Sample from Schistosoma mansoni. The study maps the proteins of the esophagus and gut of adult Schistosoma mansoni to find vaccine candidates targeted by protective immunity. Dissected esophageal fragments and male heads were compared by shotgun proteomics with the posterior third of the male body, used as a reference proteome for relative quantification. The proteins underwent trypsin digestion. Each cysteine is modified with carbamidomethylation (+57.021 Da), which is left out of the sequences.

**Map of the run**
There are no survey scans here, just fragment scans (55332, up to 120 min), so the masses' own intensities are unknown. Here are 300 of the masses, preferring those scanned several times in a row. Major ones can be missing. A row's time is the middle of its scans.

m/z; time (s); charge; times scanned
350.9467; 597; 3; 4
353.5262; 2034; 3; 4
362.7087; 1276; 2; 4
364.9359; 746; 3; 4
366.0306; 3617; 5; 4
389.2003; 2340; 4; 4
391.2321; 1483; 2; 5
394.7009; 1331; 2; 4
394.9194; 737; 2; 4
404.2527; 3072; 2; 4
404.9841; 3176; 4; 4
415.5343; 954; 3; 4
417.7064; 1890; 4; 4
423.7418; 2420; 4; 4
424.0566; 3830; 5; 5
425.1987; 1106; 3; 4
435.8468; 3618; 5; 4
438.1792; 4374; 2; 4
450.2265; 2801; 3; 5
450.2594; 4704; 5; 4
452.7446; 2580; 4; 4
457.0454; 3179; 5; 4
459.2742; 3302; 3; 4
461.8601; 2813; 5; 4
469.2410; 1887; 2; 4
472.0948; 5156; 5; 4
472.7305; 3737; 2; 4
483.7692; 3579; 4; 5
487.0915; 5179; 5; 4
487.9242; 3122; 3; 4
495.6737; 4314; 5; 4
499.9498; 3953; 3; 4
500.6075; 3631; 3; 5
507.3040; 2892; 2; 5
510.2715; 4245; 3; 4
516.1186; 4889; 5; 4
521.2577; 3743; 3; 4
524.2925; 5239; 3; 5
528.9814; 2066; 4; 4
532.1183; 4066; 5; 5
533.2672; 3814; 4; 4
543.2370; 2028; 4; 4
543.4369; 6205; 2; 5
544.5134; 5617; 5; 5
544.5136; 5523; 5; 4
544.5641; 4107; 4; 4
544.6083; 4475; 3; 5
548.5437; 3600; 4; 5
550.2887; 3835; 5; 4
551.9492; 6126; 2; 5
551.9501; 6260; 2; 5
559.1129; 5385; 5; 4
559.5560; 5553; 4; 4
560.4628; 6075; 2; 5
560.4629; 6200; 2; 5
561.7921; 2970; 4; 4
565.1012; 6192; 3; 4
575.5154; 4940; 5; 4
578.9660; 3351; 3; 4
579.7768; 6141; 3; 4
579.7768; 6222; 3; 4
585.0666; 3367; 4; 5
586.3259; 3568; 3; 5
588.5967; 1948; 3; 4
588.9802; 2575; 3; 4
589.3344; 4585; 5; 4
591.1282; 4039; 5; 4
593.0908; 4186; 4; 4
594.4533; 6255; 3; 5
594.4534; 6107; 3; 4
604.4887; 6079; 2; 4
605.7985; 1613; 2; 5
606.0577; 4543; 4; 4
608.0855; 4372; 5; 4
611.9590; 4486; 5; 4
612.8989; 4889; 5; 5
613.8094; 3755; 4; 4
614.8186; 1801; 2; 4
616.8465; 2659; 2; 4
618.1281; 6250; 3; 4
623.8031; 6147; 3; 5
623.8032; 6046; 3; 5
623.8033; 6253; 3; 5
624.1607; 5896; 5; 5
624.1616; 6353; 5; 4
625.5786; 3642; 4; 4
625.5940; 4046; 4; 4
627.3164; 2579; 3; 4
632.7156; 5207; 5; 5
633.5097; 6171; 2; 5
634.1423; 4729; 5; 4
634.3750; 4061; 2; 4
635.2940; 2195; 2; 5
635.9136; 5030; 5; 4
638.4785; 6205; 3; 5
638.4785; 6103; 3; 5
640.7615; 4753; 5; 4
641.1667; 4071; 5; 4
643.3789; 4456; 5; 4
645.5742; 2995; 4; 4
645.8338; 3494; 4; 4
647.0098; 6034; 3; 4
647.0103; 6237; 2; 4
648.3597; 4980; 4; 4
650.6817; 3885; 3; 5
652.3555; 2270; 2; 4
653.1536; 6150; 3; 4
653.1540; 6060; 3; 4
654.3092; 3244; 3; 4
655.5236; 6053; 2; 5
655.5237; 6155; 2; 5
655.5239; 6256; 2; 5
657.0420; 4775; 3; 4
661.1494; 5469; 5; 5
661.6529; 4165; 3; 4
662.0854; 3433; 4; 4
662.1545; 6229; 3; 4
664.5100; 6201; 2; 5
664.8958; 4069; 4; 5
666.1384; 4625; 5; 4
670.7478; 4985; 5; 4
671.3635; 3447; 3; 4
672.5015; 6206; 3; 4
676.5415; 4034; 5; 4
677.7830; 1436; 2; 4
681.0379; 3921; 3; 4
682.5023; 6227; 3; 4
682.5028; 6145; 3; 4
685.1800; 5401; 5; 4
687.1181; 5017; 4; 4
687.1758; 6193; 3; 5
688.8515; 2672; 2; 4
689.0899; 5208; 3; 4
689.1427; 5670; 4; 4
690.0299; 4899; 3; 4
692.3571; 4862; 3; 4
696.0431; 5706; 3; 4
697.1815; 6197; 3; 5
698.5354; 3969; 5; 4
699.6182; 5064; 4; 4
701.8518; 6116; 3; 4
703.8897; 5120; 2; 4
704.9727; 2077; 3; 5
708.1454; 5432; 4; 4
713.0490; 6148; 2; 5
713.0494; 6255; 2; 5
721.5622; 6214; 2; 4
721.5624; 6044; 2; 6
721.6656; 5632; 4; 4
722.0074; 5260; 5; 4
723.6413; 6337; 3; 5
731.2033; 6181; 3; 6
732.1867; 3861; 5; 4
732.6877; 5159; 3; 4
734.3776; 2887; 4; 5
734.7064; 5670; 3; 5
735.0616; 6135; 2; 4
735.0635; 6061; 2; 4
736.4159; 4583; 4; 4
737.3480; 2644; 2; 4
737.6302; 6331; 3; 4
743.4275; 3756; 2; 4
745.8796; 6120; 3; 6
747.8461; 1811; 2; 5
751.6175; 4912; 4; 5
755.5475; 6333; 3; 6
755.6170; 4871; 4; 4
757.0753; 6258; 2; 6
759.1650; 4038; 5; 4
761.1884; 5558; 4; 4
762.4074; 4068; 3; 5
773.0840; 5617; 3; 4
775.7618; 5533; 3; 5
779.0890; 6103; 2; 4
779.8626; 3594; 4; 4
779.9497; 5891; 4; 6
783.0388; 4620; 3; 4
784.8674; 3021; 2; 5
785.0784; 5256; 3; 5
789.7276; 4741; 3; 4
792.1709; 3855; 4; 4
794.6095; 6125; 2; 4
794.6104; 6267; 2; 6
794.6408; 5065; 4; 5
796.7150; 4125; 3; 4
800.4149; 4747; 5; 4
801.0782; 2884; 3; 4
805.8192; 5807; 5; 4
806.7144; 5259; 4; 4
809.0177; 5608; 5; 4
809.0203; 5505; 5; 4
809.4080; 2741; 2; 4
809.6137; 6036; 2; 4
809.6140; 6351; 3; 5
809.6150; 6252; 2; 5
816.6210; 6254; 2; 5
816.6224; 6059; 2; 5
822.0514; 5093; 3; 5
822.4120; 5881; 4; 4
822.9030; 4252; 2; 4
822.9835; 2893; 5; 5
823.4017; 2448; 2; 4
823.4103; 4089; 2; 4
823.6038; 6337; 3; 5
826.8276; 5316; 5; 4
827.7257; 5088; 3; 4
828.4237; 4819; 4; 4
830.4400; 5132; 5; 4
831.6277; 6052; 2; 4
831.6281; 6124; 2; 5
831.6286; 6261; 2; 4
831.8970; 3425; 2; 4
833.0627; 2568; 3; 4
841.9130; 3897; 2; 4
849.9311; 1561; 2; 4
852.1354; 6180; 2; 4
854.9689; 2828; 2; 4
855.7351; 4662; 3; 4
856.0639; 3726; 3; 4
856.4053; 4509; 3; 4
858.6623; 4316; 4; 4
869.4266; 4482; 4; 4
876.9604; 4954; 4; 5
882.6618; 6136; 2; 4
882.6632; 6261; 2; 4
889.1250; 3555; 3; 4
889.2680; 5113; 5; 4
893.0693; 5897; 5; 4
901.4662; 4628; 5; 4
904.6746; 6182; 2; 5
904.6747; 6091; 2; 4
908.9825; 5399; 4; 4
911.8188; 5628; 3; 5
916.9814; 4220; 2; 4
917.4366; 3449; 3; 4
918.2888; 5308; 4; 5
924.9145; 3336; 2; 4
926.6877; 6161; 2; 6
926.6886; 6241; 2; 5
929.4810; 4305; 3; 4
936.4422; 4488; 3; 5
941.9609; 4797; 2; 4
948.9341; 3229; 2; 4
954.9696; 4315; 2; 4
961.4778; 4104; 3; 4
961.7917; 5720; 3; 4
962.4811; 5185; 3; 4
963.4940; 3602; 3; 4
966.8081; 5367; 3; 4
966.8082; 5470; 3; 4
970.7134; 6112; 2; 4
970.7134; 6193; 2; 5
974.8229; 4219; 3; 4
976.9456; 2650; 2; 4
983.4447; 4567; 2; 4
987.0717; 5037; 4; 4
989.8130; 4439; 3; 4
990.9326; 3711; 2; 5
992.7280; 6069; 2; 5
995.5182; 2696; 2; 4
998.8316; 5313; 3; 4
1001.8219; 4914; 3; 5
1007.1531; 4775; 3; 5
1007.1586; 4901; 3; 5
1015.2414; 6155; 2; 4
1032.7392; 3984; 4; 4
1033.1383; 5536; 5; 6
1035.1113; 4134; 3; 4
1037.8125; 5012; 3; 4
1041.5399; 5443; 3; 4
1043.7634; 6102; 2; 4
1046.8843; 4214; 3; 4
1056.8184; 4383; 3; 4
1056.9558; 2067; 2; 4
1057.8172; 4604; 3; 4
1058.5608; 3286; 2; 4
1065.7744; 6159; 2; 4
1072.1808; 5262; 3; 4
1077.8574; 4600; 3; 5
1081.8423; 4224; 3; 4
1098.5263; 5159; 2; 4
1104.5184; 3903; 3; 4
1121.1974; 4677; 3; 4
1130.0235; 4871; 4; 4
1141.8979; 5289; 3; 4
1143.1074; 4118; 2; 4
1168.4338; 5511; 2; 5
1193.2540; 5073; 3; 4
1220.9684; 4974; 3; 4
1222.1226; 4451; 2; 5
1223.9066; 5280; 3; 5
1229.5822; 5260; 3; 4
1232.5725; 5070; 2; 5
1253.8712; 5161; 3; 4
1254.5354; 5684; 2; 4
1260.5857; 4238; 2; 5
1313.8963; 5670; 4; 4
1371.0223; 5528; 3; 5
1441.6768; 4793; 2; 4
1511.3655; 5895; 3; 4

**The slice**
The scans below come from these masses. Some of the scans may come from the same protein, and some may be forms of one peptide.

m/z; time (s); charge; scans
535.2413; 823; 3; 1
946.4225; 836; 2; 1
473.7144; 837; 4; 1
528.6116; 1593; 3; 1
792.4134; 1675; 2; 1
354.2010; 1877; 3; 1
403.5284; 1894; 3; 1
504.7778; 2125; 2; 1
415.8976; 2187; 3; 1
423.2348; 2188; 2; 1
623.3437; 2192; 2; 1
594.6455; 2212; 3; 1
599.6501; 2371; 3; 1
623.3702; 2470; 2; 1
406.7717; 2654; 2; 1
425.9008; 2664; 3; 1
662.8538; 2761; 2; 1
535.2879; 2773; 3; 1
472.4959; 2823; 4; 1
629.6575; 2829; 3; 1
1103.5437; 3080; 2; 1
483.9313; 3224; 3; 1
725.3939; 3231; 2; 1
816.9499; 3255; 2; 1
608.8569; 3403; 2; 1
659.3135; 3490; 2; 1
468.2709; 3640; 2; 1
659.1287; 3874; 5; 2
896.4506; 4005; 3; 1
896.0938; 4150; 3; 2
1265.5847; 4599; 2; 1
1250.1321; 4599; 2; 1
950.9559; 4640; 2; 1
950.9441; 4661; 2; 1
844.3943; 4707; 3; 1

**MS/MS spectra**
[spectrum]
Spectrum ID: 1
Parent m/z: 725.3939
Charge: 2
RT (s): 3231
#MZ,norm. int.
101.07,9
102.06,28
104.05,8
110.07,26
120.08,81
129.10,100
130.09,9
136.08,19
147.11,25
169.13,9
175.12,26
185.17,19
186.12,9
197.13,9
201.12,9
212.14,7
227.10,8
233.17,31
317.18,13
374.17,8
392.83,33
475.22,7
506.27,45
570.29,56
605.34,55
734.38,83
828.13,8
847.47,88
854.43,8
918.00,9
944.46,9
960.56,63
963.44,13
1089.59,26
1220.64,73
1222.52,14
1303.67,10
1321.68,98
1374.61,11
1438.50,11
Peptide call: KTMELIEVPFSR
Confidence in the match: confident
Protein: Putative gelsolin (G4VIJ1)
Fragment assignments: imm(E) = 102.06 | imm(M) = 104.05 | imm(F) = 120.08 | int. VP-CO = 169.13 | y1 = 175.12 | int. VP = 197.13 | b2-H2O = 212.14 | int. MEL = 374.17 | int. TMEL = 475.22 | y4 = 506.27 | y5 = 605.34 | y6 = 734.38 | y7 = 847.47 | y8 = 960.56 | y9 = 1089.59 | y10 = 1220.64 | y11-H2O = 1303.67 | y11 = 1321.68

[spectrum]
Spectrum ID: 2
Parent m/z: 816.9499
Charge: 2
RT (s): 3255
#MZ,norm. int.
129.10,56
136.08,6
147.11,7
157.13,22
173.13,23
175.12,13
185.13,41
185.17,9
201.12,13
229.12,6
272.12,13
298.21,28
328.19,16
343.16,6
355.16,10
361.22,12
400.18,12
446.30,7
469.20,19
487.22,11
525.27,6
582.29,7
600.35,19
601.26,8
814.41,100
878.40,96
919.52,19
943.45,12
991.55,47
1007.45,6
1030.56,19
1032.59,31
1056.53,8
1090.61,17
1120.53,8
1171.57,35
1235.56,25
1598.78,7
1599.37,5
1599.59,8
Peptide call: TVGEGVVPQEYTLIK
Confidence in the match: probable
Protein: leucine--tRNA ligase (A0A3Q0KU92)
Fragment assignments: y1-H2O = 129.10 | imm(Y) = 136.08 | y1 = 147.11 | a2 = 173.13 | b2 = 201.12 | b6-H2O = 525.27 | y8 = 991.55 | y9 = 1090.61
Probable second peptide in the scan: AILVDLEPGTM(+15.99)DSVR, charge 2, m/z 816.42; its peaks: y1 = 175.12 | b2 = 185.13 | b3 = 298.21 | y3 = 361.22 | y8 = 878.40 | y9 = 1007.45 | y10 = 1120.53 | y11 = 1235.56

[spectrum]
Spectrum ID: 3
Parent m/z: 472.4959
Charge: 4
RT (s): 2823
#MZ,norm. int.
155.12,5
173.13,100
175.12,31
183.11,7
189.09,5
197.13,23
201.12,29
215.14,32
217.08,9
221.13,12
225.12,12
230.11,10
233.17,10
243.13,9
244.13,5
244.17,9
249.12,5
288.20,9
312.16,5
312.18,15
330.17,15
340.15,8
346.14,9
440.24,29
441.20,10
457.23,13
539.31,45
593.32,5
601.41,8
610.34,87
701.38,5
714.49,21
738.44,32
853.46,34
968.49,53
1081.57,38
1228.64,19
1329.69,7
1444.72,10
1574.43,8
Peptide call: TVELDTFLDDKAVQHR
Confidence in the match: confident
Protein: Putative gelsolin (G4VIJ1)
Fragment assignments: a2 = 173.13 | y1 = 175.12 | b2-H2O = 183.11 | int. DT-CO = 189.09 | b2 = 201.12 | int. EL-CO = 215.14 | int. DT = 217.08 | int. TF-CO = 221.13 | int. EL-H2O = 225.12 | int. EL = 243.13 | int. DK = 244.13 | int. TF = 249.12 | b3-H2O = 312.16 | y2 = 312.18 | b3 = 330.17 | y3 = 440.24 | int. VELD = 457.23 | y4 = 539.31 | y5-NH3 = 593.32 | y5 = 610.34 | y6 = 738.44 | y7 = 853.46 | y8 = 968.49 | y9 = 1081.57 | y10 = 1228.64 | y11 = 1329.69 | y12 = 1444.72

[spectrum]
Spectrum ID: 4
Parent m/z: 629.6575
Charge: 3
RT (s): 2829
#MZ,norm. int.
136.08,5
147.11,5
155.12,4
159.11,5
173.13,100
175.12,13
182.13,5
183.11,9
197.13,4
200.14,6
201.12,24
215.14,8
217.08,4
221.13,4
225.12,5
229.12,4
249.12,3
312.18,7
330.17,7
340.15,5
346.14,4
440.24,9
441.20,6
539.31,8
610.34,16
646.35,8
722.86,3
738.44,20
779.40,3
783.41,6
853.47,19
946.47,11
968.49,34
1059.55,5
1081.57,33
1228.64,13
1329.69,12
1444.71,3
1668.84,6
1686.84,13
The same neutral mass as scan 3, at another charge and at about the same time. Recurring here: that scan's y5, y6, y7, y8, y9, y10, y11 and y12.
Peptide call: TVELDTFLDDKAVQHR
Confidence in the match: confident
Protein: Putative gelsolin (G4VIJ1)
Fragment assignments: a2 = 173.13 | y1 = 175.12 | b2-H2O = 183.11 | int. KA = 200.14 | b2 = 201.12 | int. DT = 217.08 | int. TF-CO = 221.13 | int. VE = 229.12 | int. TF = 249.12 | y2 = 312.18 | b3 = 330.17 | y3 = 440.24 | y4 = 539.31 | y5 = 610.34 | y12++ = 722.86 | y6 = 738.44 | y13++ = 779.40 | y7 = 853.47 | y8 = 968.49 | y9 = 1081.57 | y10 = 1228.64 | y11 = 1329.69 | y12 = 1444.71 | y14-H2O = 1668.84 | y14 = 1686.84

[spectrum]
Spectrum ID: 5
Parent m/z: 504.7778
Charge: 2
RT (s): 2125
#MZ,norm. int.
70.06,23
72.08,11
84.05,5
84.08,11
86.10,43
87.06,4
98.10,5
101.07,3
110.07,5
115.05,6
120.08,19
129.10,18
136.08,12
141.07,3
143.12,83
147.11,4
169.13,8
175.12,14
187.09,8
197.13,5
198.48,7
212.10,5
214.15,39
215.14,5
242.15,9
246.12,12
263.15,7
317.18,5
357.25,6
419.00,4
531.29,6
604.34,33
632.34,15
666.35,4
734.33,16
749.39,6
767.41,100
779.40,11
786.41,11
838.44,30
Peptide call: IQYGTNKGK
Confidence in the match: probable
Protein: Putative helicase (A0A5K4E9R8)
Fragment assignments: imm(Q-NH3) = 84.05 | imm(K-NH3) = 84.08 | imm(L/I) = 86.10 | imm(N) = 87.06 | imm(Q) = 101.07 | y1-H2O = 129.10 | imm(Y) = 136.08 | y1 = 147.11 | a2 = 214.15 | b2 = 242.15 | y6 = 604.34 | y7-H2O = 749.39 | y7 = 767.41

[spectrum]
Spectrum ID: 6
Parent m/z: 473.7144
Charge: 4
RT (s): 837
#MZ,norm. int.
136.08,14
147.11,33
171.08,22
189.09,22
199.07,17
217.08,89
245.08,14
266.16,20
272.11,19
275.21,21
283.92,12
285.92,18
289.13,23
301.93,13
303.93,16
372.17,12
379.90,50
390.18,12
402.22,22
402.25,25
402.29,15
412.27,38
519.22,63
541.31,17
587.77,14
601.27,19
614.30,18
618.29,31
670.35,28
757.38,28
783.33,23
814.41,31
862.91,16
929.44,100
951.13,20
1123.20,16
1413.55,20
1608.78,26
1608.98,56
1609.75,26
Peptide call: CKTEVTDEDGSEEHKK
Confidence in the match: confident
Protein: Putative gelsolin (G4VIJ1)
Fragment assignments: y1 = 147.11 | int. TD-CO = 189.09 | int. TD-H2O = 199.07 | int. TD = 217.08 | int. DE = 245.08 | int. HK = 266.16 | b2-NH3 = 272.11 | y2 = 275.21 | b2 = 289.13 | b3-H2O = 372.17 | b3 = 390.18 | y3 = 412.27 | b4 = 519.22 | y4 = 541.31 | b5-NH3 = 601.27 | b5 = 618.29 | y5 = 670.35 | y6 = 757.38 | y7 = 814.41 | y8 = 929.44

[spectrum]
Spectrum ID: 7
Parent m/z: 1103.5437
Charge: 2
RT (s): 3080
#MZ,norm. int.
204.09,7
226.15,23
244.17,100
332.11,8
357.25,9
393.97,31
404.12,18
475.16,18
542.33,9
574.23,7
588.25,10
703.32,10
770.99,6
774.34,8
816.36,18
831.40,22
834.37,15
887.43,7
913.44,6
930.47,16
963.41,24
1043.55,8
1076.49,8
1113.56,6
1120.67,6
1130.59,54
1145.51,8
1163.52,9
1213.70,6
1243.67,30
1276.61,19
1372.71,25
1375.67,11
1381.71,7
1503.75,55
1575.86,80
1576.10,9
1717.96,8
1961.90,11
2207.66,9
Peptide call: VSDESGKMEISLVCENALPK
Confidence in the match: confident
Protein: Putative gelsolin (G4VIJ1)
Fragment assignments: y2-H2O = 226.15 | y2 = 244.17 | int. SDE = 332.11 | y3 = 357.25 | int. CEN = 404.12 | int. CENA = 475.16 | y5 = 542.33 | b7 = 703.32 | b8-H2O = 816.36 | y7 = 831.40 | b8 = 834.37 | y8-NH3 = 913.44 | y8 = 930.47 | b9 = 963.41 | y9 = 1043.55 | b10 = 1076.49 | y10-NH3 = 1113.56 | y10 = 1130.59 | b11-H2O = 1145.51 | b11 = 1163.52 | y11 = 1243.67 | b12 = 1276.61 | y12 = 1372.71 | b13 = 1375.67 | y13 = 1503.75

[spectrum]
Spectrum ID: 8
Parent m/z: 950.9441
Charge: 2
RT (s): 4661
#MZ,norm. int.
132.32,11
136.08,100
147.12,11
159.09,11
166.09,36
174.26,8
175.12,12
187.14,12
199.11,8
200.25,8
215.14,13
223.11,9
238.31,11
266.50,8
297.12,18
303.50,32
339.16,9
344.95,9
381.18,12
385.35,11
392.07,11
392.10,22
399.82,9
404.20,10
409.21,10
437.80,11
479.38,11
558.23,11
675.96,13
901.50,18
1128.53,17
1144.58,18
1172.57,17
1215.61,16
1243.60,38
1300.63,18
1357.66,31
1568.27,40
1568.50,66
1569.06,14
Peptide call: TYFNRFETLAGGYASGF
Confidence in the match: probable
Protein: Putative gelsolin (G4VIJ1)
Fragment assignments: imm(Y) = 136.08 | y1 = 166.09 | y2 = 223.11 | y4 = 381.18 | a9 = 1144.58 | b9 = 1172.57 | a10 = 1215.61 | b10 = 1243.60 | b11 = 1300.63 | b12 = 1357.66

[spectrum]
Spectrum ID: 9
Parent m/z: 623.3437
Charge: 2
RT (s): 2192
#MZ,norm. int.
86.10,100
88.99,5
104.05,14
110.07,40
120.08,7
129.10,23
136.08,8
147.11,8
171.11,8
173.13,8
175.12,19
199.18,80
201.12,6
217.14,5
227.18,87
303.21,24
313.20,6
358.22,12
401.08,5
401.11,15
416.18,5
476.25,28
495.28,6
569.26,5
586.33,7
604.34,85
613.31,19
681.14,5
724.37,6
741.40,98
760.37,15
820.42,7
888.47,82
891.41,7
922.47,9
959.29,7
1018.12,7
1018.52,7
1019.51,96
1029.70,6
Peptide call: LLMFHSVDRK
Confidence in the match: confident
Protein: Putative gelsolin (G4VIJ1)
Fragment assignments: imm(L/I) = 86.10 | imm(M) = 104.05 | imm(H) = 110.07 | imm(F) = 120.08 | y1-H2O = 129.10 | y1 = 147.11 | a2 = 199.18 | b2 = 227.18 | y2 = 303.21 | b3 = 358.22 | int. MFH = 416.18 | y5-H2O = 586.33 | y5 = 604.34 | y6-NH3 = 724.37 | y6 = 741.40 | y7 = 888.47 | y8 = 1019.51

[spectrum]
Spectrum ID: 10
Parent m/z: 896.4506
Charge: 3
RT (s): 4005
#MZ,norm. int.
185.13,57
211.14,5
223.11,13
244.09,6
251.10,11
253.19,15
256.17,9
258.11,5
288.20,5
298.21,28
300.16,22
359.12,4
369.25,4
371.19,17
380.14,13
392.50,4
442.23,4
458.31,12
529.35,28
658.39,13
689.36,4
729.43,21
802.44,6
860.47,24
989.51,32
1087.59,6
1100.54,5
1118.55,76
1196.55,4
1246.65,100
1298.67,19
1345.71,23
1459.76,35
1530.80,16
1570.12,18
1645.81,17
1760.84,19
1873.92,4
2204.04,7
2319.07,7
Peptide call: LALADAGDSLDDANVKEEMAEAGLLR
Confidence in the match: probable
Protein: leucine--tRNA ligase (A0A3Q0KU92)
Fragment assignments: b2 = 185.13 | int. DAG = 244.09 | int. ALA = 256.17 | int. ADA = 258.11 | y2 = 288.20 | b3 = 298.21 | int. LAD = 300.16 | int. DAGD = 359.12 | b4 = 369.25 | int. ALAD = 371.19 | y4 = 458.31 | y5 = 529.35 | y6 = 658.39 | y7 = 729.43 | y8 = 860.47 | y9 = 989.51 | y10-H2O = 1100.54 | y10 = 1118.55 | y11 = 1246.65 | y12 = 1345.71 | y13 = 1459.76 | y14 = 1530.80 | y15 = 1645.81 | y16 = 1760.84 | y17 = 1873.92 | y21 = 2204.04 | y22 = 2319.07

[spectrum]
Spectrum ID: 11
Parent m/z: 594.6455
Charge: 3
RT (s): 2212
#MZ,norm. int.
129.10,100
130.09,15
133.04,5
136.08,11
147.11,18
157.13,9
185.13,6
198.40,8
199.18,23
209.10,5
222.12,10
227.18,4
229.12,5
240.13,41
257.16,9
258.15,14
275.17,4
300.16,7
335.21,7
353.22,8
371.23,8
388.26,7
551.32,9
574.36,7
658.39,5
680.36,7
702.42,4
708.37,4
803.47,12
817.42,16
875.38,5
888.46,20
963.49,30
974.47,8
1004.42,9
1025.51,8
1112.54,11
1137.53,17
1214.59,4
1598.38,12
Peptide call: EKLDALSHAHEYLQK
Confidence in the match: confident
Protein: Putative gelsolin (G4VIJ1)
Fragment assignments: y1-H2O = 129.10 | y1-NH3 = 130.09 | imm(Y) = 136.08 | y1 = 147.11 | b2-H2O = 240.13 | y2-H2O = 257.16 | b2 = 258.15 | y2 = 275.17 | int. LDA = 300.16 | b3-H2O = 353.22 | b3 = 371.23 | y3 = 388.26 | y4 = 551.32 | y5 = 680.36 | y6 = 817.42 | y7 = 888.46 | y8 = 1025.51 | y9 = 1112.54

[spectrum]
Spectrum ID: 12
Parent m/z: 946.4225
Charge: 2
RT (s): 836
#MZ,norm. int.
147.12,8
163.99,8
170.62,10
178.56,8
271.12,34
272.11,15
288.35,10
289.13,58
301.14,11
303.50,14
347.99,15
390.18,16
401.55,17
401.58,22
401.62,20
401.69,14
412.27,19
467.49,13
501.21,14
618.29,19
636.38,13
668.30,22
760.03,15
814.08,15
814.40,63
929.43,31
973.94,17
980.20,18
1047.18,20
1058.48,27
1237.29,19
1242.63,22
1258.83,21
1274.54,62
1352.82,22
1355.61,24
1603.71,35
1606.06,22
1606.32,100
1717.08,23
The same neutral mass as scan 6, in a different charge state and at about the same time. Recurring here: scan 6's b2, b3, b5, y3, y7 and y8.
Peptide call: CKTEVTDEDGSEEHKK
Confidence in the match: probable
Protein: Putative gelsolin (G4VIJ1)
Fragment assignments: b2-H2O = 271.12 | b2-NH3 = 272.11 | b2 = 289.13 | b3 = 390.18 | y3 = 412.27 | b4-H2O = 501.21 | b5 = 618.29 | y7 = 814.40 | y8 = 929.43 | y9 = 1058.48 | y11 = 1274.54 | y12-H2O = 1355.61 | y14 = 1603.71

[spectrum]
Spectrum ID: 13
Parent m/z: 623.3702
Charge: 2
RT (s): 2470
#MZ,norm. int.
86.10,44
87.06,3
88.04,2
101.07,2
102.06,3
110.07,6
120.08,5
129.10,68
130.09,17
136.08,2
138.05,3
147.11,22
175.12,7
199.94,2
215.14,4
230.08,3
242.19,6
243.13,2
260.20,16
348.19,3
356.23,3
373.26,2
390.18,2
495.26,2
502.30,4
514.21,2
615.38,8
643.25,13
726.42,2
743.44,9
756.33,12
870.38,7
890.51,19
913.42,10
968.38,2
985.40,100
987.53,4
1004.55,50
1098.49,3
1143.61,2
Peptide call: IKNFQLEVVR
Confidence in the match: confident
Protein: Putative gelsolin (G4VIJ1)
Fragment assignments: imm(L/I) = 86.10 | imm(N) = 87.06 | imm(Q) = 101.07 | imm(E) = 102.06 | imm(F) = 120.08 | y1 = 175.12 | b2 = 242.19 | b3 = 356.23 | y3 = 373.26 | int. NFQ = 390.18 | y4 = 502.30 | y5 = 615.38 | y6 = 743.44 | y7 = 890.51 | y8-NH3 = 987.53 | y8 = 1004.55

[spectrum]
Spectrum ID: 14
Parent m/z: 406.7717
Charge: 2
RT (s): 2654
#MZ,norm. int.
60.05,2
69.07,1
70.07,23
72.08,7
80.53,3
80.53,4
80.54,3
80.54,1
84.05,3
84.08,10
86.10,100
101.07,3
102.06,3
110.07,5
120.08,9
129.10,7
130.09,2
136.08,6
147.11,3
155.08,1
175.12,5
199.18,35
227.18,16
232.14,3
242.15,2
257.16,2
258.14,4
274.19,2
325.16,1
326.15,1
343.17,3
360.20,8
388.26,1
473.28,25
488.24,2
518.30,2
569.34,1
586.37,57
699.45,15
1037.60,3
Peptide call: ILLLQGR
Confidence in the match: confident
Protein: leucine--tRNA ligase (A0A3Q0KU92)
Fragment assignments: imm(Q-NH3) = 84.05 | imm(L/I) = 86.10 | imm(Q) = 101.07 | y1 = 175.12 | a2 = 199.18 | b2 = 227.18 | y2 = 232.14 | int. LQ = 242.15 | y3-NH3 = 343.17 | y3 = 360.20 | y4 = 473.28 | y5-NH3 = 569.34 | y5 = 586.37 | y6 = 699.45

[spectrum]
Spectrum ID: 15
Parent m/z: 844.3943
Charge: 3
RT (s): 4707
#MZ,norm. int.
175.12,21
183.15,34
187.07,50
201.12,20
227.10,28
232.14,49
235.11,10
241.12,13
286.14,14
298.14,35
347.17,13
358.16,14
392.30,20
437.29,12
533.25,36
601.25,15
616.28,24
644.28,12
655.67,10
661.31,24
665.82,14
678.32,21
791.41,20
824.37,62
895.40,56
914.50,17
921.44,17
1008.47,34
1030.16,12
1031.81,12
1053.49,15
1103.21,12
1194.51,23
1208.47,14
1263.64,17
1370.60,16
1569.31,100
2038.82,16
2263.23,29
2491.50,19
Peptide call: SLDSTDVFILDMGNQAYQWN(+0.98)GR
Confidence in the match: probable
Protein: Putative gelsolin (G4VIJ1)
Fragment assignments: y1 = 175.12 | b2 = 201.12 | y2 = 232.14 | b3-H2O = 298.14 | y3 = 347.17 | y4 = 533.25 | b6-H2O = 601.25 | y5-NH3 = 644.28 | y5 = 661.31 | y6 = 824.37 | y7 = 895.40 | y10 = 1194.51

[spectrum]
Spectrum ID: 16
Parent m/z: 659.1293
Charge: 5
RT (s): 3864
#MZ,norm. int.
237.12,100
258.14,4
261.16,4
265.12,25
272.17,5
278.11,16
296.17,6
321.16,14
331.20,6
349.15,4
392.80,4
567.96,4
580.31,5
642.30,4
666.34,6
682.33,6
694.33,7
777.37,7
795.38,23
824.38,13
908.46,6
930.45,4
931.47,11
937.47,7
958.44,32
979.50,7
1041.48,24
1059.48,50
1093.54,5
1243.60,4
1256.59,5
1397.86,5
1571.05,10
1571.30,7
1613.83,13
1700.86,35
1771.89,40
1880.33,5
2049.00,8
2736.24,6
Relative to scan 8, this peptide measures about 1390.74 Da heavier. The peaks in common include scan 8's b10. Shifted by that mass: scan 8's y2 to 1613.83 (y13 here), y4 to 1771.89 (y15 here).
Peptide call: TYFNRFETLAGGYASGFNHVKPNEYRPR
Confidence in the match: probable
Protein: Putative gelsolin (G4VIJ1)
Fragment assignments: a2 = 237.12 | b2 = 265.12 | y2 = 272.17 | int. GGY = 278.11 | y4++ = 296.17 | int. AGGY = 349.15 | b11-NH3++ = 642.30 | b5 = 682.33 | a7 = 930.45 | y7 = 931.47 | b7 = 958.44 | b8-H2O = 1041.48 | b8 = 1059.48 | b10 = 1243.60 | y13 = 1613.83 | y14 = 1700.86 | y15 = 1771.89 | y18 = 2049.00

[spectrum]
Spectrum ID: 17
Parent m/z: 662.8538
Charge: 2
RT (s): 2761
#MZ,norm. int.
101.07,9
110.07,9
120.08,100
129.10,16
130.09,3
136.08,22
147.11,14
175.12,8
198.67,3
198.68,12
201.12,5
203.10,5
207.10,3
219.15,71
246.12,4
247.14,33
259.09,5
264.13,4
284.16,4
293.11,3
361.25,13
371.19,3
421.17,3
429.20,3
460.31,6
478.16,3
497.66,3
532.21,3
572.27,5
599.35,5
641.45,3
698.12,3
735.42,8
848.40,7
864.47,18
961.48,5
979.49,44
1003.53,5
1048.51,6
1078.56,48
Peptide call: FVVDESSTVTLK
Confidence in the match: confident
Protein: leucine--tRNA ligase (A0A3Q0KU92)
Fragment assignments: imm(F) = 120.08 | y1-H2O = 129.10 | y1-NH3 = 130.09 | y1 = 147.11 | int. TV = 201.12 | a2 = 219.15 | b2 = 247.14 | y3 = 361.25 | y4 = 460.31 | b5-H2O = 572.27 | y7 = 735.42 | y8 = 864.47 | y9-H2O = 961.48 | y9 = 979.49 | y10 = 1078.56

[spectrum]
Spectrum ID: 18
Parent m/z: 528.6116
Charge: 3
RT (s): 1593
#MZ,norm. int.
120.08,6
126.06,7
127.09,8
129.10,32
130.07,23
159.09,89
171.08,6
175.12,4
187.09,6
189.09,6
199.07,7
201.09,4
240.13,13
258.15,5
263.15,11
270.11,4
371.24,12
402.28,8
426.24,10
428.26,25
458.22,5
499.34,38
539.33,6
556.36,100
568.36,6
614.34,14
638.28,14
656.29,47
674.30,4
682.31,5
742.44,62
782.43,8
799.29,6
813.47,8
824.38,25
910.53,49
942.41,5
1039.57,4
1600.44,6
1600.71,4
Peptide call: ESAEKEPAWGPVRK
Confidence in the match: confident
Protein: Putative gelsolin (G4VIJ1)
Fragment assignments: y1-H2O = 129.10 | imm(W) = 159.09 | a2 = 189.09 | b2-H2O = 199.07 | int. AE = 201.09 | int. EK-H2O = 240.13 | int. EK = 258.15 | b3-H2O = 270.11 | y3 = 402.28 | int. KEPA = 426.24 | int. AEKE = 458.22 | y4 = 499.34 | y5-NH3 = 539.33 | y5 = 556.36 | b6-H2O = 656.29 | b6 = 674.30 | y6 = 742.44 | y7 = 813.47 | b8-H2O = 824.38 | y8 = 910.53 | y9 = 1039.57

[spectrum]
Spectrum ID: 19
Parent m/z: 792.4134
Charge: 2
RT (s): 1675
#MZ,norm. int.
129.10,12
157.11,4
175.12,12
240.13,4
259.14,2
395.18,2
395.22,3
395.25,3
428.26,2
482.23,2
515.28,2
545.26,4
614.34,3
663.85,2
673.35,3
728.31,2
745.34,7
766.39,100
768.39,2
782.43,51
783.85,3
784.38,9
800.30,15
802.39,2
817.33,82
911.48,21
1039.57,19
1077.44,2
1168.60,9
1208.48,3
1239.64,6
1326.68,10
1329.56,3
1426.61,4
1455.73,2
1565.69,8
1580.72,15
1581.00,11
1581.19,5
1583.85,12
Peptide call: KESAEKEPAWGPVR
Confidence in the match: confident
Protein: Putative gelsolin (G4VIJ1)
Fragment assignments: y1-H2O = 157.11 | y1 = 175.12 | b2-H2O = 240.13 | y4 = 428.26 | b5 = 545.26 | y5 = 614.34 | y12++ = 663.85 | b6 = 673.35 | y7 = 782.43 | b7-H2O = 784.38 | b7 = 802.39 | y8 = 911.48 | y9 = 1039.57 | y10 = 1168.60 | y11 = 1239.64 | y12 = 1326.68 | y13 = 1455.73
Probable second peptide in the scan: RPSSNCDPYMVTR, charge 2, m/z 791.86; its peaks: y6 = 766.39 | b7 = 817.33 | b9 = 1077.44 | b10 = 1208.48 | y11 = 1329.56 | y12 = 1426.61

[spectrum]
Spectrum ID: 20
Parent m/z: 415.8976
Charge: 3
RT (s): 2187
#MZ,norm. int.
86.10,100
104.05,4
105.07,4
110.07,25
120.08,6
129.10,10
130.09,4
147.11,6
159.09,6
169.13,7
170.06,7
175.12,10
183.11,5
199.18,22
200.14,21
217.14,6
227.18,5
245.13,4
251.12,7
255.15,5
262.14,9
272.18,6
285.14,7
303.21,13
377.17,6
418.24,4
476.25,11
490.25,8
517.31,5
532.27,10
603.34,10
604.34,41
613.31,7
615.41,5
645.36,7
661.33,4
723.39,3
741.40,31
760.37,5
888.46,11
Same neutral mass as scan 9, at another charge and at about the same time. Shared peaks include scan 9's b2, y1, y2, y5, y6 and y7.
Peptide call: LLMFHSVDRK
Confidence in the match: confident
Protein: Putative gelsolin (G4VIJ1)
Fragment assignments: imm(L/I) = 86.10 | imm(M) = 104.05 | imm(H) = 110.07 | imm(F) = 120.08 | y1-H2O = 129.10 | y1-NH3 = 130.09 | y1 = 147.11 | a2 = 199.18 | int. LM-CO = 217.14 | b2 = 227.18 | int. LM = 245.13 | int. FH = 285.14 | y2 = 303.21 | y3 = 418.24 | y4 = 517.31 | y5 = 604.34 | y6-H2O = 723.39 | y6 = 741.40 | y7 = 888.46

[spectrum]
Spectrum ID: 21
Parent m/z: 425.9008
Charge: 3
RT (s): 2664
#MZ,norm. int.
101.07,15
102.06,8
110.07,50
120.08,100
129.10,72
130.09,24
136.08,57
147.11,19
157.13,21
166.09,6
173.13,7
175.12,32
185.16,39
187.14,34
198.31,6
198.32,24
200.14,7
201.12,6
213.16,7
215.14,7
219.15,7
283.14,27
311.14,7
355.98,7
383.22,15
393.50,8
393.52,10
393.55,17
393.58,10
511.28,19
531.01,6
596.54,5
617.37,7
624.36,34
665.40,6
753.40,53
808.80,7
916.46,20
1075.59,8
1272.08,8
Peptide call: IVFYELQAHR
Confidence in the match: confident
Protein: leucine--tRNA ligase (A0A3Q0KU92)
Fragment assignments: imm(Q) = 101.07 | imm(E) = 102.06 | imm(H) = 110.07 | imm(F) = 120.08 | imm(Y) = 136.08 | y1 = 175.12 | a2 = 185.16 | b2 = 213.16 | int. FY-CO = 283.14 | int. FY = 311.14 | y3 = 383.22 | y4 = 511.28 | y5 = 624.36 | y6 = 753.40 | y7 = 916.46

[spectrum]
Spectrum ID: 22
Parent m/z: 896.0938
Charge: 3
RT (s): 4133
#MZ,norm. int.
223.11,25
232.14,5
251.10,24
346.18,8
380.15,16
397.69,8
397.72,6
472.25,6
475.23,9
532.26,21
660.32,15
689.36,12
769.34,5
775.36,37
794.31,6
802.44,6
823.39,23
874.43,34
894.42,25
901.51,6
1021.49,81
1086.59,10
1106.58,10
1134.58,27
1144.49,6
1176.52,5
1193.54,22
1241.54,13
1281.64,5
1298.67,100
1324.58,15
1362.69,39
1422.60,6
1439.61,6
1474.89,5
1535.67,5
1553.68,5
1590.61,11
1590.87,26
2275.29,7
Peptide call: RSLDSTDVFILDMGNQAYQWNGR
Confidence in the match: confident
Protein: Putative gelsolin (G4VIJ1)
Fragment assignments: y2 = 232.14 | y3 = 346.18 | b4 = 472.25 | y4 = 532.26 | b6 = 660.32 | b7 = 775.36 | y6 = 823.39 | b8 = 874.43 | y7 = 894.42 | b9 = 1021.49 | a10 = 1106.58 | b10 = 1134.58 | y10-NH3 = 1176.52 | y10 = 1193.54 | y11 = 1324.58 | b12 = 1362.69 | y12-NH3 = 1422.60 | y12 = 1439.61 | y13-NH3 = 1535.67

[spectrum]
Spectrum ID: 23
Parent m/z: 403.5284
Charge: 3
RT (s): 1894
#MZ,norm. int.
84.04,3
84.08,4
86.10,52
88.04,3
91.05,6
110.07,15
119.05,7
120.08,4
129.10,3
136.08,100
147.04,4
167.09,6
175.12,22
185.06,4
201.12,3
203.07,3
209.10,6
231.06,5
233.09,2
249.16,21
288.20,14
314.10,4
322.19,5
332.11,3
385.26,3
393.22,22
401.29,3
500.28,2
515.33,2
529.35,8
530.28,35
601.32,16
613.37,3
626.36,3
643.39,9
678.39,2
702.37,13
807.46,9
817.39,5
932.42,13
Peptide call: YIDDTAHAFR
Confidence in the match: confident
Protein: leucine--tRNA ligase (A0A3Q0KU92)
Fragment assignments: imm(L/I) = 86.10 | imm(D) = 88.04 | imm(H) = 110.07 | imm(F) = 120.08 | imm(Y) = 136.08 | y1 = 175.12 | int. DD-CO = 203.07 | int. AH = 209.10 | int. DD = 231.06 | a2 = 249.16 | int. DDT-H2O = 314.10 | y2 = 322.19 | int. DDT = 332.11 | y3 = 393.22 | y4 = 530.28 | y5 = 601.32 | y6 = 702.37 | y7 = 817.39 | y8 = 932.42

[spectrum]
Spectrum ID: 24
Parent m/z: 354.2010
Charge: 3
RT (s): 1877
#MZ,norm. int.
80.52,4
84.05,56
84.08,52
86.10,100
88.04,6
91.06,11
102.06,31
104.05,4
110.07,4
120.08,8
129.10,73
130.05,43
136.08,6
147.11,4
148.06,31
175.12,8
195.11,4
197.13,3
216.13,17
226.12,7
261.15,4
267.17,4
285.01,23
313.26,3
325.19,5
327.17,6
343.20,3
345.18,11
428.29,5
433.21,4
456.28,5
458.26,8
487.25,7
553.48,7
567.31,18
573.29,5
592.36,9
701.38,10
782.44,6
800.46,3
Peptide call: SKELDKVLE
Confidence in the match: confident
Protein: Putative gelsolin (G4VIJ1)
Fragment assignments: imm(E-H2O) = 84.05 | imm(K-NH3) = 84.08 | imm(L/I) = 86.10 | imm(D) = 88.04 | imm(E) = 102.06 | y1-H2O = 130.05 | y1 = 148.06 | b2 = 216.13 | y2 = 261.15 | b3-H2O = 327.17 | int. DKV = 343.20 | b3 = 345.18 | int. LDKV = 456.28 | b4 = 458.26 | b5 = 573.29 | b6 = 701.38 | b7-H2O = 782.44 | b7 = 800.46

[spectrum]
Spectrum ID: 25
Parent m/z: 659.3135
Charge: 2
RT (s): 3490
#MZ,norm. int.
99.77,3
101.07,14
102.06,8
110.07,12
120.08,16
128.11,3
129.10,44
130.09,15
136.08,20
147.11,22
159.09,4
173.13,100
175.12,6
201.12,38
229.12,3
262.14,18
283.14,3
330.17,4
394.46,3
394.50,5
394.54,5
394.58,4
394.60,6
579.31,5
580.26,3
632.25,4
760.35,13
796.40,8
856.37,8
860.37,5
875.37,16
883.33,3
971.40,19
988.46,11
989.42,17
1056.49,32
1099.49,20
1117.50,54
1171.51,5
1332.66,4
Compared with scan 4, the neutral mass is about 569.34 Da lighter. Shared peaks include scan 4's b2 and b3. Moved by the same mass: that scan's y12 to 875.37 (y7 here), y14 to 1117.50 (y9 here).
Peptide call: TVELDTFLDDK with a sodium ion in place of a proton (+21.982 Da) (unlocalised)
Confidence in the match: probable
Protein: Putative gelsolin (G4VIJ1)
Fragment assignments: imm(E) = 102.06 | imm(F) = 120.08 | y1-H2O = 129.10 | y1-NH3 = 130.09 | y1 = 147.11 | a2 = 173.13 | b2 = 201.12 | int. VE = 229.12 | y2 = 262.14 | b3 = 330.17 | b5 = 580.26 | y7 = 875.37 | y8 = 988.46 | b9 = 1056.49 | y9-H2O = 1099.49 | y9 = 1117.50 | b10 = 1171.51

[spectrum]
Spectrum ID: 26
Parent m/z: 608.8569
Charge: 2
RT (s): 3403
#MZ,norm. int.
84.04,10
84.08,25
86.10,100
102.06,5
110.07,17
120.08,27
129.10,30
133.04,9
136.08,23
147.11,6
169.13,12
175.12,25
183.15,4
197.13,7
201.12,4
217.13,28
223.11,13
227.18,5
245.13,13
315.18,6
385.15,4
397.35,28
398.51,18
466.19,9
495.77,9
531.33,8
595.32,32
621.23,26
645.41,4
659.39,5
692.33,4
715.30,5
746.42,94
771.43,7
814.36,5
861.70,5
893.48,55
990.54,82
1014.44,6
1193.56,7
Peptide call: ILPFSQSLVGR
Confidence in the match: confident
Protein: Putative microrchidia 2a (A0A3Q0KG72)
Fragment assignments: imm(Q-NH3) = 84.04 | imm(L/I) = 86.10 | imm(F) = 120.08 | y1 = 175.12 | int. SL = 201.12 | int. PF-CO = 217.13 | b2 = 227.18 | int. PF = 245.13 | y9++ = 495.77 | y5 = 531.33 | y6 = 659.39 | y7 = 746.42 | y8 = 893.48 | y9 = 990.54

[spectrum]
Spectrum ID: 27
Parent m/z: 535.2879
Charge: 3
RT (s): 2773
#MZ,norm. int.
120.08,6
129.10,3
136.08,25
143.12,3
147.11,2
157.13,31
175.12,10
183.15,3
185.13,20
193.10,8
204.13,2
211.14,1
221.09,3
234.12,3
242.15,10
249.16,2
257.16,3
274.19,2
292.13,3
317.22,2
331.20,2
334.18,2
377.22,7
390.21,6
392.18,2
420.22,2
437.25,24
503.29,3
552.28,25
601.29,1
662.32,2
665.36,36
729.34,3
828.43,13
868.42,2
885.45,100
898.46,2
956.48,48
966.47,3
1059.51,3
Peptide call: NFQLEVVRGEDIGK
Confidence in the match: probable
Protein: Putative gelsolin (G4VIJ1)
Fragment assignments: imm(F) = 120.08 | y1-H2O = 129.10 | y1 = 147.11 | y2 = 204.13 | a2 = 234.12 | y3 = 317.22 | y8++ = 437.25 | y6-NH3 = 601.29

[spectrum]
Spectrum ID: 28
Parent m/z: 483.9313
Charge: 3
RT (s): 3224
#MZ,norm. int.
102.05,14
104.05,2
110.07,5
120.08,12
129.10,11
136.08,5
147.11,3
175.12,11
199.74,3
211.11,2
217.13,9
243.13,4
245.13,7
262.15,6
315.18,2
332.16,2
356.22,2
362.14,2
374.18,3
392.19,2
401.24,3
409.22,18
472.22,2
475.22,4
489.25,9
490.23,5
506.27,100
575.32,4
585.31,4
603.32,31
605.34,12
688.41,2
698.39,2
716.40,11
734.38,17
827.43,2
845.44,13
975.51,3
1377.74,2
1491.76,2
The same neutral mass as scan 1, in a different charge state and at about the same time. Recurring here: scan 1's y1, y4, y5 and y6.
Peptide call: KTMELIEVPFSR
Confidence in the match: confident
Protein: Putative gelsolin (G4VIJ1)
Fragment assignments: imm(E) = 102.05 | imm(M) = 104.05 | imm(F) = 120.08 | y1 = 175.12 | int. EL = 243.13 | y2-NH3 = 245.13 | y2 = 262.15 | int. PFS = 332.16 | int. ELI = 356.22 | int. TME = 362.14 | int. MEL = 374.18 | y3-NH3 = 392.19 | y3 = 409.22 | b4-H2O = 472.22 | int. TMEL = 475.22 | y4-NH3 = 489.25 | b4 = 490.23 | y4 = 506.27 | a5 = 575.32 | b5-H2O = 585.31 | b5 = 603.32 | y5 = 605.34 | a6 = 688.41 | b6-H2O = 698.39 | b6 = 716.40 | y6 = 734.38 | b7-H2O = 827.43 | b7 = 845.44

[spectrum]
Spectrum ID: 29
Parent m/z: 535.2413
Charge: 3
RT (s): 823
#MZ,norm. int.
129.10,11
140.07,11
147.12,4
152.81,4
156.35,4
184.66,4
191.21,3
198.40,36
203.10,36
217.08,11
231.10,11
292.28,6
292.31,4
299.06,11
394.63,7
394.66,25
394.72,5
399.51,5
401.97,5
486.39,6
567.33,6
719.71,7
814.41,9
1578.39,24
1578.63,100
Peptide call: TEVTDEDGSEEHKK
Confidence in the match: possible
Protein: Putative gelsolin (G4VIJ1), if the peptide is right
Fragment assignments: y1-H2O = 129.10 | a2 = 203.10 | b2 = 231.10 | y7 = 814.41

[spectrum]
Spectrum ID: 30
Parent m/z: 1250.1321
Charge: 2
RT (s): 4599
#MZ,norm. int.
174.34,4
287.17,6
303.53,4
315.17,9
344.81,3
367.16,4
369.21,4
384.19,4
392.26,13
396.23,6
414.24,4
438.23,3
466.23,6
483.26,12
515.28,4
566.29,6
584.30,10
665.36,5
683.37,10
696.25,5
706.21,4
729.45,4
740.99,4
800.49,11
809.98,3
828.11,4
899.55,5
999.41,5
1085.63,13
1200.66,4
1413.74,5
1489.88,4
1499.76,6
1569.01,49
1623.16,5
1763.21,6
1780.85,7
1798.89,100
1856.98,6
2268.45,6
Peptide call: GTGVVTSVPSDSPDDWVALQDLIK
Confidence in the match: probable
Protein: leucine--tRNA ligase (A0A3Q0KU92)
Fragment assignments: a4 = 287.17 | b4 = 315.17 | b5-H2O = 396.23 | b5 = 414.24 | b6 = 515.28 | b7-H2O = 584.30 | b8-H2O = 683.37 | y6 = 729.45 | y7 = 800.49 | y8 = 899.55 | y9 = 1085.63 | y10 = 1200.66 | y13 = 1499.76 | y16-H2O = 1780.85 | y16 = 1798.89

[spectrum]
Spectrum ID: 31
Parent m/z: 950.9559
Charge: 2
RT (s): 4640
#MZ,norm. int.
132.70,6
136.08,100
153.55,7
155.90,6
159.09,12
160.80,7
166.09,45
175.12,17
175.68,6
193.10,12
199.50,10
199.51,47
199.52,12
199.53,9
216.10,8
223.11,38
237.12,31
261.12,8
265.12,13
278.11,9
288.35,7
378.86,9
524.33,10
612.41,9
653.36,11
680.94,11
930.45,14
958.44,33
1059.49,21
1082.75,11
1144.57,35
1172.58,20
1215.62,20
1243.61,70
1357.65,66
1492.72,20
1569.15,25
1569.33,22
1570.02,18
The same precursor as scan 8 and at about the same time. The peaks in common include that scan's b9, b10, b12, y1 and y2.
Peptide call: TYFNRFETLAGGYASGF
Confidence in the match: probable
Protein: Putative gelsolin (G4VIJ1)
Fragment assignments: imm(Y) = 136.08 | y1 = 166.09 | int. ASG = 216.10 | y2 = 223.11 | a2 = 237.12 | b2 = 265.12 | int. GGY = 278.11 | a7 = 930.45 | b7 = 958.44 | b8 = 1059.49 | a9 = 1144.57 | b9 = 1172.58 | a10 = 1215.62 | b10 = 1243.61 | b12 = 1357.65

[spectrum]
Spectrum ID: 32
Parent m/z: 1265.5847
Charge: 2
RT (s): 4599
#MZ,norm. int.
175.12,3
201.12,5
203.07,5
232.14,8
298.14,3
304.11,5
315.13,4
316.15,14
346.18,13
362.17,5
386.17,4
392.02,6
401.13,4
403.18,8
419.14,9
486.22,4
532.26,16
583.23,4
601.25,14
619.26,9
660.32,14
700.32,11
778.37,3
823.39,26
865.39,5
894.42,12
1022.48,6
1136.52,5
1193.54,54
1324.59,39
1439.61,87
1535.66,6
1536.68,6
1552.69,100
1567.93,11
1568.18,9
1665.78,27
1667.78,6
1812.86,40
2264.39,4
Against scan 15, this peptide measures about 1.01 Da lighter. Shared peaks include scan 15's b2, y1 and y2.
Peptide call: SLDSTDVFILDMGNQAYQWNGR
Confidence in the match: confident
Protein: Putative gelsolin (G4VIJ1)
Fragment assignments: y1 = 175.12 | b2 = 201.12 | int. DS = 203.07 | y2 = 232.14 | b3-H2O = 298.14 | int. DST = 304.11 | b3 = 316.15 | y3 = 346.18 | int. DVF = 362.17 | b4 = 403.18 | int. DSTD = 419.14 | b5-H2O = 486.22 | y4 = 532.26 | b6-H2O = 601.25 | b6 = 619.26 | y5 = 660.32 | b7-H2O = 700.32 | y6 = 823.39 | b8 = 865.39 | y7 = 894.42 | y8 = 1022.48 | y9 = 1136.52 | y10 = 1193.54 | y11 = 1324.59 | y12 = 1439.61 | y13-NH3 = 1535.66 | y13 = 1552.69 | y14 = 1665.78 | y15 = 1812.86

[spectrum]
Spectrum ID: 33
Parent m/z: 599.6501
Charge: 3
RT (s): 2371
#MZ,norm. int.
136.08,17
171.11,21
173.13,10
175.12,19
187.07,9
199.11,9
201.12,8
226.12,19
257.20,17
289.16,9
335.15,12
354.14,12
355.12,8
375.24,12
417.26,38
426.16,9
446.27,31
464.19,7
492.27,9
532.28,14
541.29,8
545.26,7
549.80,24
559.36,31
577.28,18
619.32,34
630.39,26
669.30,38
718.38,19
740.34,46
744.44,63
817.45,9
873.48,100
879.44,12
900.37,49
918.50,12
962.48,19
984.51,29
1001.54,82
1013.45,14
Peptide call: TDHPFAPITVVSN(+0.98)NRK
Confidence in the match: probable
Protein: Putative gelsolin (G4VIJ1)
Fragment assignments: b6++ = 335.15 | b3 = 354.14 | y3 = 417.26 | y4 = 532.28 | y5 = 619.32 | b6 = 669.30 | y6 = 718.38 | y7 = 817.45 | b8 = 879.44 | y8 = 918.50 | b9-H2O = 962.48

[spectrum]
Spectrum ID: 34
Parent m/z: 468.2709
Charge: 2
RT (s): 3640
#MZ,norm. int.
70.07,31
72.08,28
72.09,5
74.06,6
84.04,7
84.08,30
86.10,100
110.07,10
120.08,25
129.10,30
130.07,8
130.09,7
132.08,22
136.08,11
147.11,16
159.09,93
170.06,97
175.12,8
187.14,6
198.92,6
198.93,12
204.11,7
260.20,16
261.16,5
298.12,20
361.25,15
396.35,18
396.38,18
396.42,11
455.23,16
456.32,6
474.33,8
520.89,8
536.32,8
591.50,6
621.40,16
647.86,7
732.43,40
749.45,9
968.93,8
Peptide call: WQFLTLK
Confidence in the match: confident
Protein: leucine--tRNA ligase (A0A3Q0KU92)
Fragment assignments: imm(T) = 74.06 | imm(Q-NH3) = 84.04 | imm(K-NH3) = 84.08 | imm(L/I) = 86.10 | imm(F) = 120.08 | y1-H2O = 129.10 | y1-NH3 = 130.09 | y1 = 147.11 | imm(W) = 159.09 | y2 = 260.20 | int. FL = 261.16 | b2-NH3 = 298.12 | y3 = 361.25 | y4-H2O = 456.32 | y4 = 474.33 | y5 = 621.40 | y6-NH3 = 732.43 | y6 = 749.45

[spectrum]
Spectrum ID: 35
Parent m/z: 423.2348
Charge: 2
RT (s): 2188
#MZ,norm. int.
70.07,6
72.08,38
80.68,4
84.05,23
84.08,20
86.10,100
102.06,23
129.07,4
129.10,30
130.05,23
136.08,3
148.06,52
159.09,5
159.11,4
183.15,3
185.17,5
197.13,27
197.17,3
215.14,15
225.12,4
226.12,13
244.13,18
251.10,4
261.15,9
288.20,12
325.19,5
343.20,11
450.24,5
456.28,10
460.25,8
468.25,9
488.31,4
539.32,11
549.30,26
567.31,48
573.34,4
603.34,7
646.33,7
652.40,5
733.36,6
Peptide call: ELDKVLE
Confidence in the match: confident
Protein: Putative gelsolin (G4VIJ1)
Fragment assignments: imm(V) = 72.08 | imm(E-H2O) = 84.05 | imm(K-NH3) = 84.08 | imm(L/I) = 86.10 | a1 = 102.06 | y1-H2O = 130.05 | y1 = 148.06 | a2 = 215.14 | b2-H2O = 225.12 | int. DK = 244.13 | y2 = 261.15 | int. DKV = 343.20 | int. LDKV = 456.28 | b4-H2O = 468.25 | y4 = 488.31 | b5-H2O = 567.31 | y5 = 603.34

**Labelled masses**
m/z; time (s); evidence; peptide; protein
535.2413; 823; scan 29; TEVTDEDGSEEHKK (uncertain); Putative gelsolin (G4VIJ1), if the peptide is right
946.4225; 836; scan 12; CKTEVTDEDGSEEHKK; Putative gelsolin (G4VIJ1)
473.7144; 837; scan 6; CKTEVTDEDGSEEHKK; Putative gelsolin (G4VIJ1)
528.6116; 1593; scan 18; ESAEKEPAWGPVRK; Putative gelsolin (G4VIJ1)
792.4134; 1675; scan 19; KESAEKEPAWGPVR; Putative gelsolin (G4VIJ1)
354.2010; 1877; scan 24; SKELDKVLE; Putative gelsolin (G4VIJ1)
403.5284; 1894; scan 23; YIDDTAHAFR; leucine--tRNA ligase (A0A3Q0KU92)
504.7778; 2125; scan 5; IQYGTNKGK; Putative helicase (A0A5K4E9R8)
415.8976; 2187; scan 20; LLMFHSVDRK; Putative gelsolin (G4VIJ1)
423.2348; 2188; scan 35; ELDKVLE; Putative gelsolin (G4VIJ1)
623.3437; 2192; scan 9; LLMFHSVDRK; Putative gelsolin (G4VIJ1)
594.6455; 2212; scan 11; EKLDALSHAHEYLQK; Putative gelsolin (G4VIJ1)
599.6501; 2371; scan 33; TDHPFAPITVVSN(+0.98)NRK; Putative gelsolin (G4VIJ1)
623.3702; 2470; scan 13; IKNFQLEVVR; Putative gelsolin (G4VIJ1)
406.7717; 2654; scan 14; ILLLQGR; leucine--tRNA ligase (A0A3Q0KU92)
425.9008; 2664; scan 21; IVFYELQAHR; leucine--tRNA ligase (A0A3Q0KU92)
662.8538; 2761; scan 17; FVVDESSTVTLK; leucine--tRNA ligase (A0A3Q0KU92)
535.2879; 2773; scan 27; NFQLEVVRGEDIGK; Putative gelsolin (G4VIJ1)
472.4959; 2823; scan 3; TVELDTFLDDKAVQHR; Putative gelsolin (G4VIJ1)
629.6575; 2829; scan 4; TVELDTFLDDKAVQHR; Putative gelsolin (G4VIJ1)
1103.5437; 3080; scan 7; VSDESGKMEISLVCENALPK; Putative gelsolin (G4VIJ1)
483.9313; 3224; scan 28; KTMELIEVPFSR; Putative gelsolin (G4VIJ1)
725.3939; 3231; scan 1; KTMELIEVPFSR; Putative gelsolin (G4VIJ1)
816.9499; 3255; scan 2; TVGEGVVPQEYTLIK; leucine--tRNA ligase (A0A3Q0KU92)
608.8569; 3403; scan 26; ILPFSQSLVGR; Putative microrchidia 2a (A0A3Q0KG72)
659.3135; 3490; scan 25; TVELDTFLDDK, carrying a sodium ion in place of a proton (+21.982 Da) at an undetermined site; Putative gelsolin (G4VIJ1)
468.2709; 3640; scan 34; WQFLTLK; leucine--tRNA ligase (A0A3Q0KU92)
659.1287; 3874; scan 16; TYFNRFETLAGGYASGFNHVKPNEYRPR; Putative gelsolin (G4VIJ1)
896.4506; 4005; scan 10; LALADAGDSLDDANVKEEMAEAGLLR; leucine--tRNA ligase (A0A3Q0KU92)
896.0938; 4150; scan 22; RSLDSTDVFILDMGNQAYQWNGR; Putative gelsolin (G4VIJ1)
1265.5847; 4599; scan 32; SLDSTDVFILDMGNQAYQWNGR; Putative gelsolin (G4VIJ1)
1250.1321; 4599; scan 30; GTGVVTSVPSDSPDDWVALQDLIK; leucine--tRNA ligase (A0A3Q0KU92)
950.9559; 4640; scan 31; TYFNRFETLAGGYASGF; Putative gelsolin (G4VIJ1)
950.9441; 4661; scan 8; TYFNRFETLAGGYASGF; Putative gelsolin (G4VIJ1)
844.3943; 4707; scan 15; SLDSTDVFILDMGNQAYQWN(+0.98)GR; Putative gelsolin (G4VIJ1)

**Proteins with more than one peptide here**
- Scans 1, 3, 4, 6, 7, 8, 9, 11, 12, 13, 15, 16, 18, 19, 20, 22, 24, 25, 27, 28, 31, 32, 33 and 35: 18 peptides of Putative gelsolin (G4VIJ1). These scans cover residues 30-44, 55-70, 113-128, 140-211, 236-251, 277-296 and 325-364 of its 364 residues. Scan 29 may belong here too.
- Scans 2, 10, 14, 17, 21, 23, 30 and 34: 8 peptides of leucine--tRNA ligase (A0A3Q0KU92). These scans cover residues 214-220, 248-262, 385-408, 747-772, 837-846, 910-926 and 1176-1187 of its 1207 residues.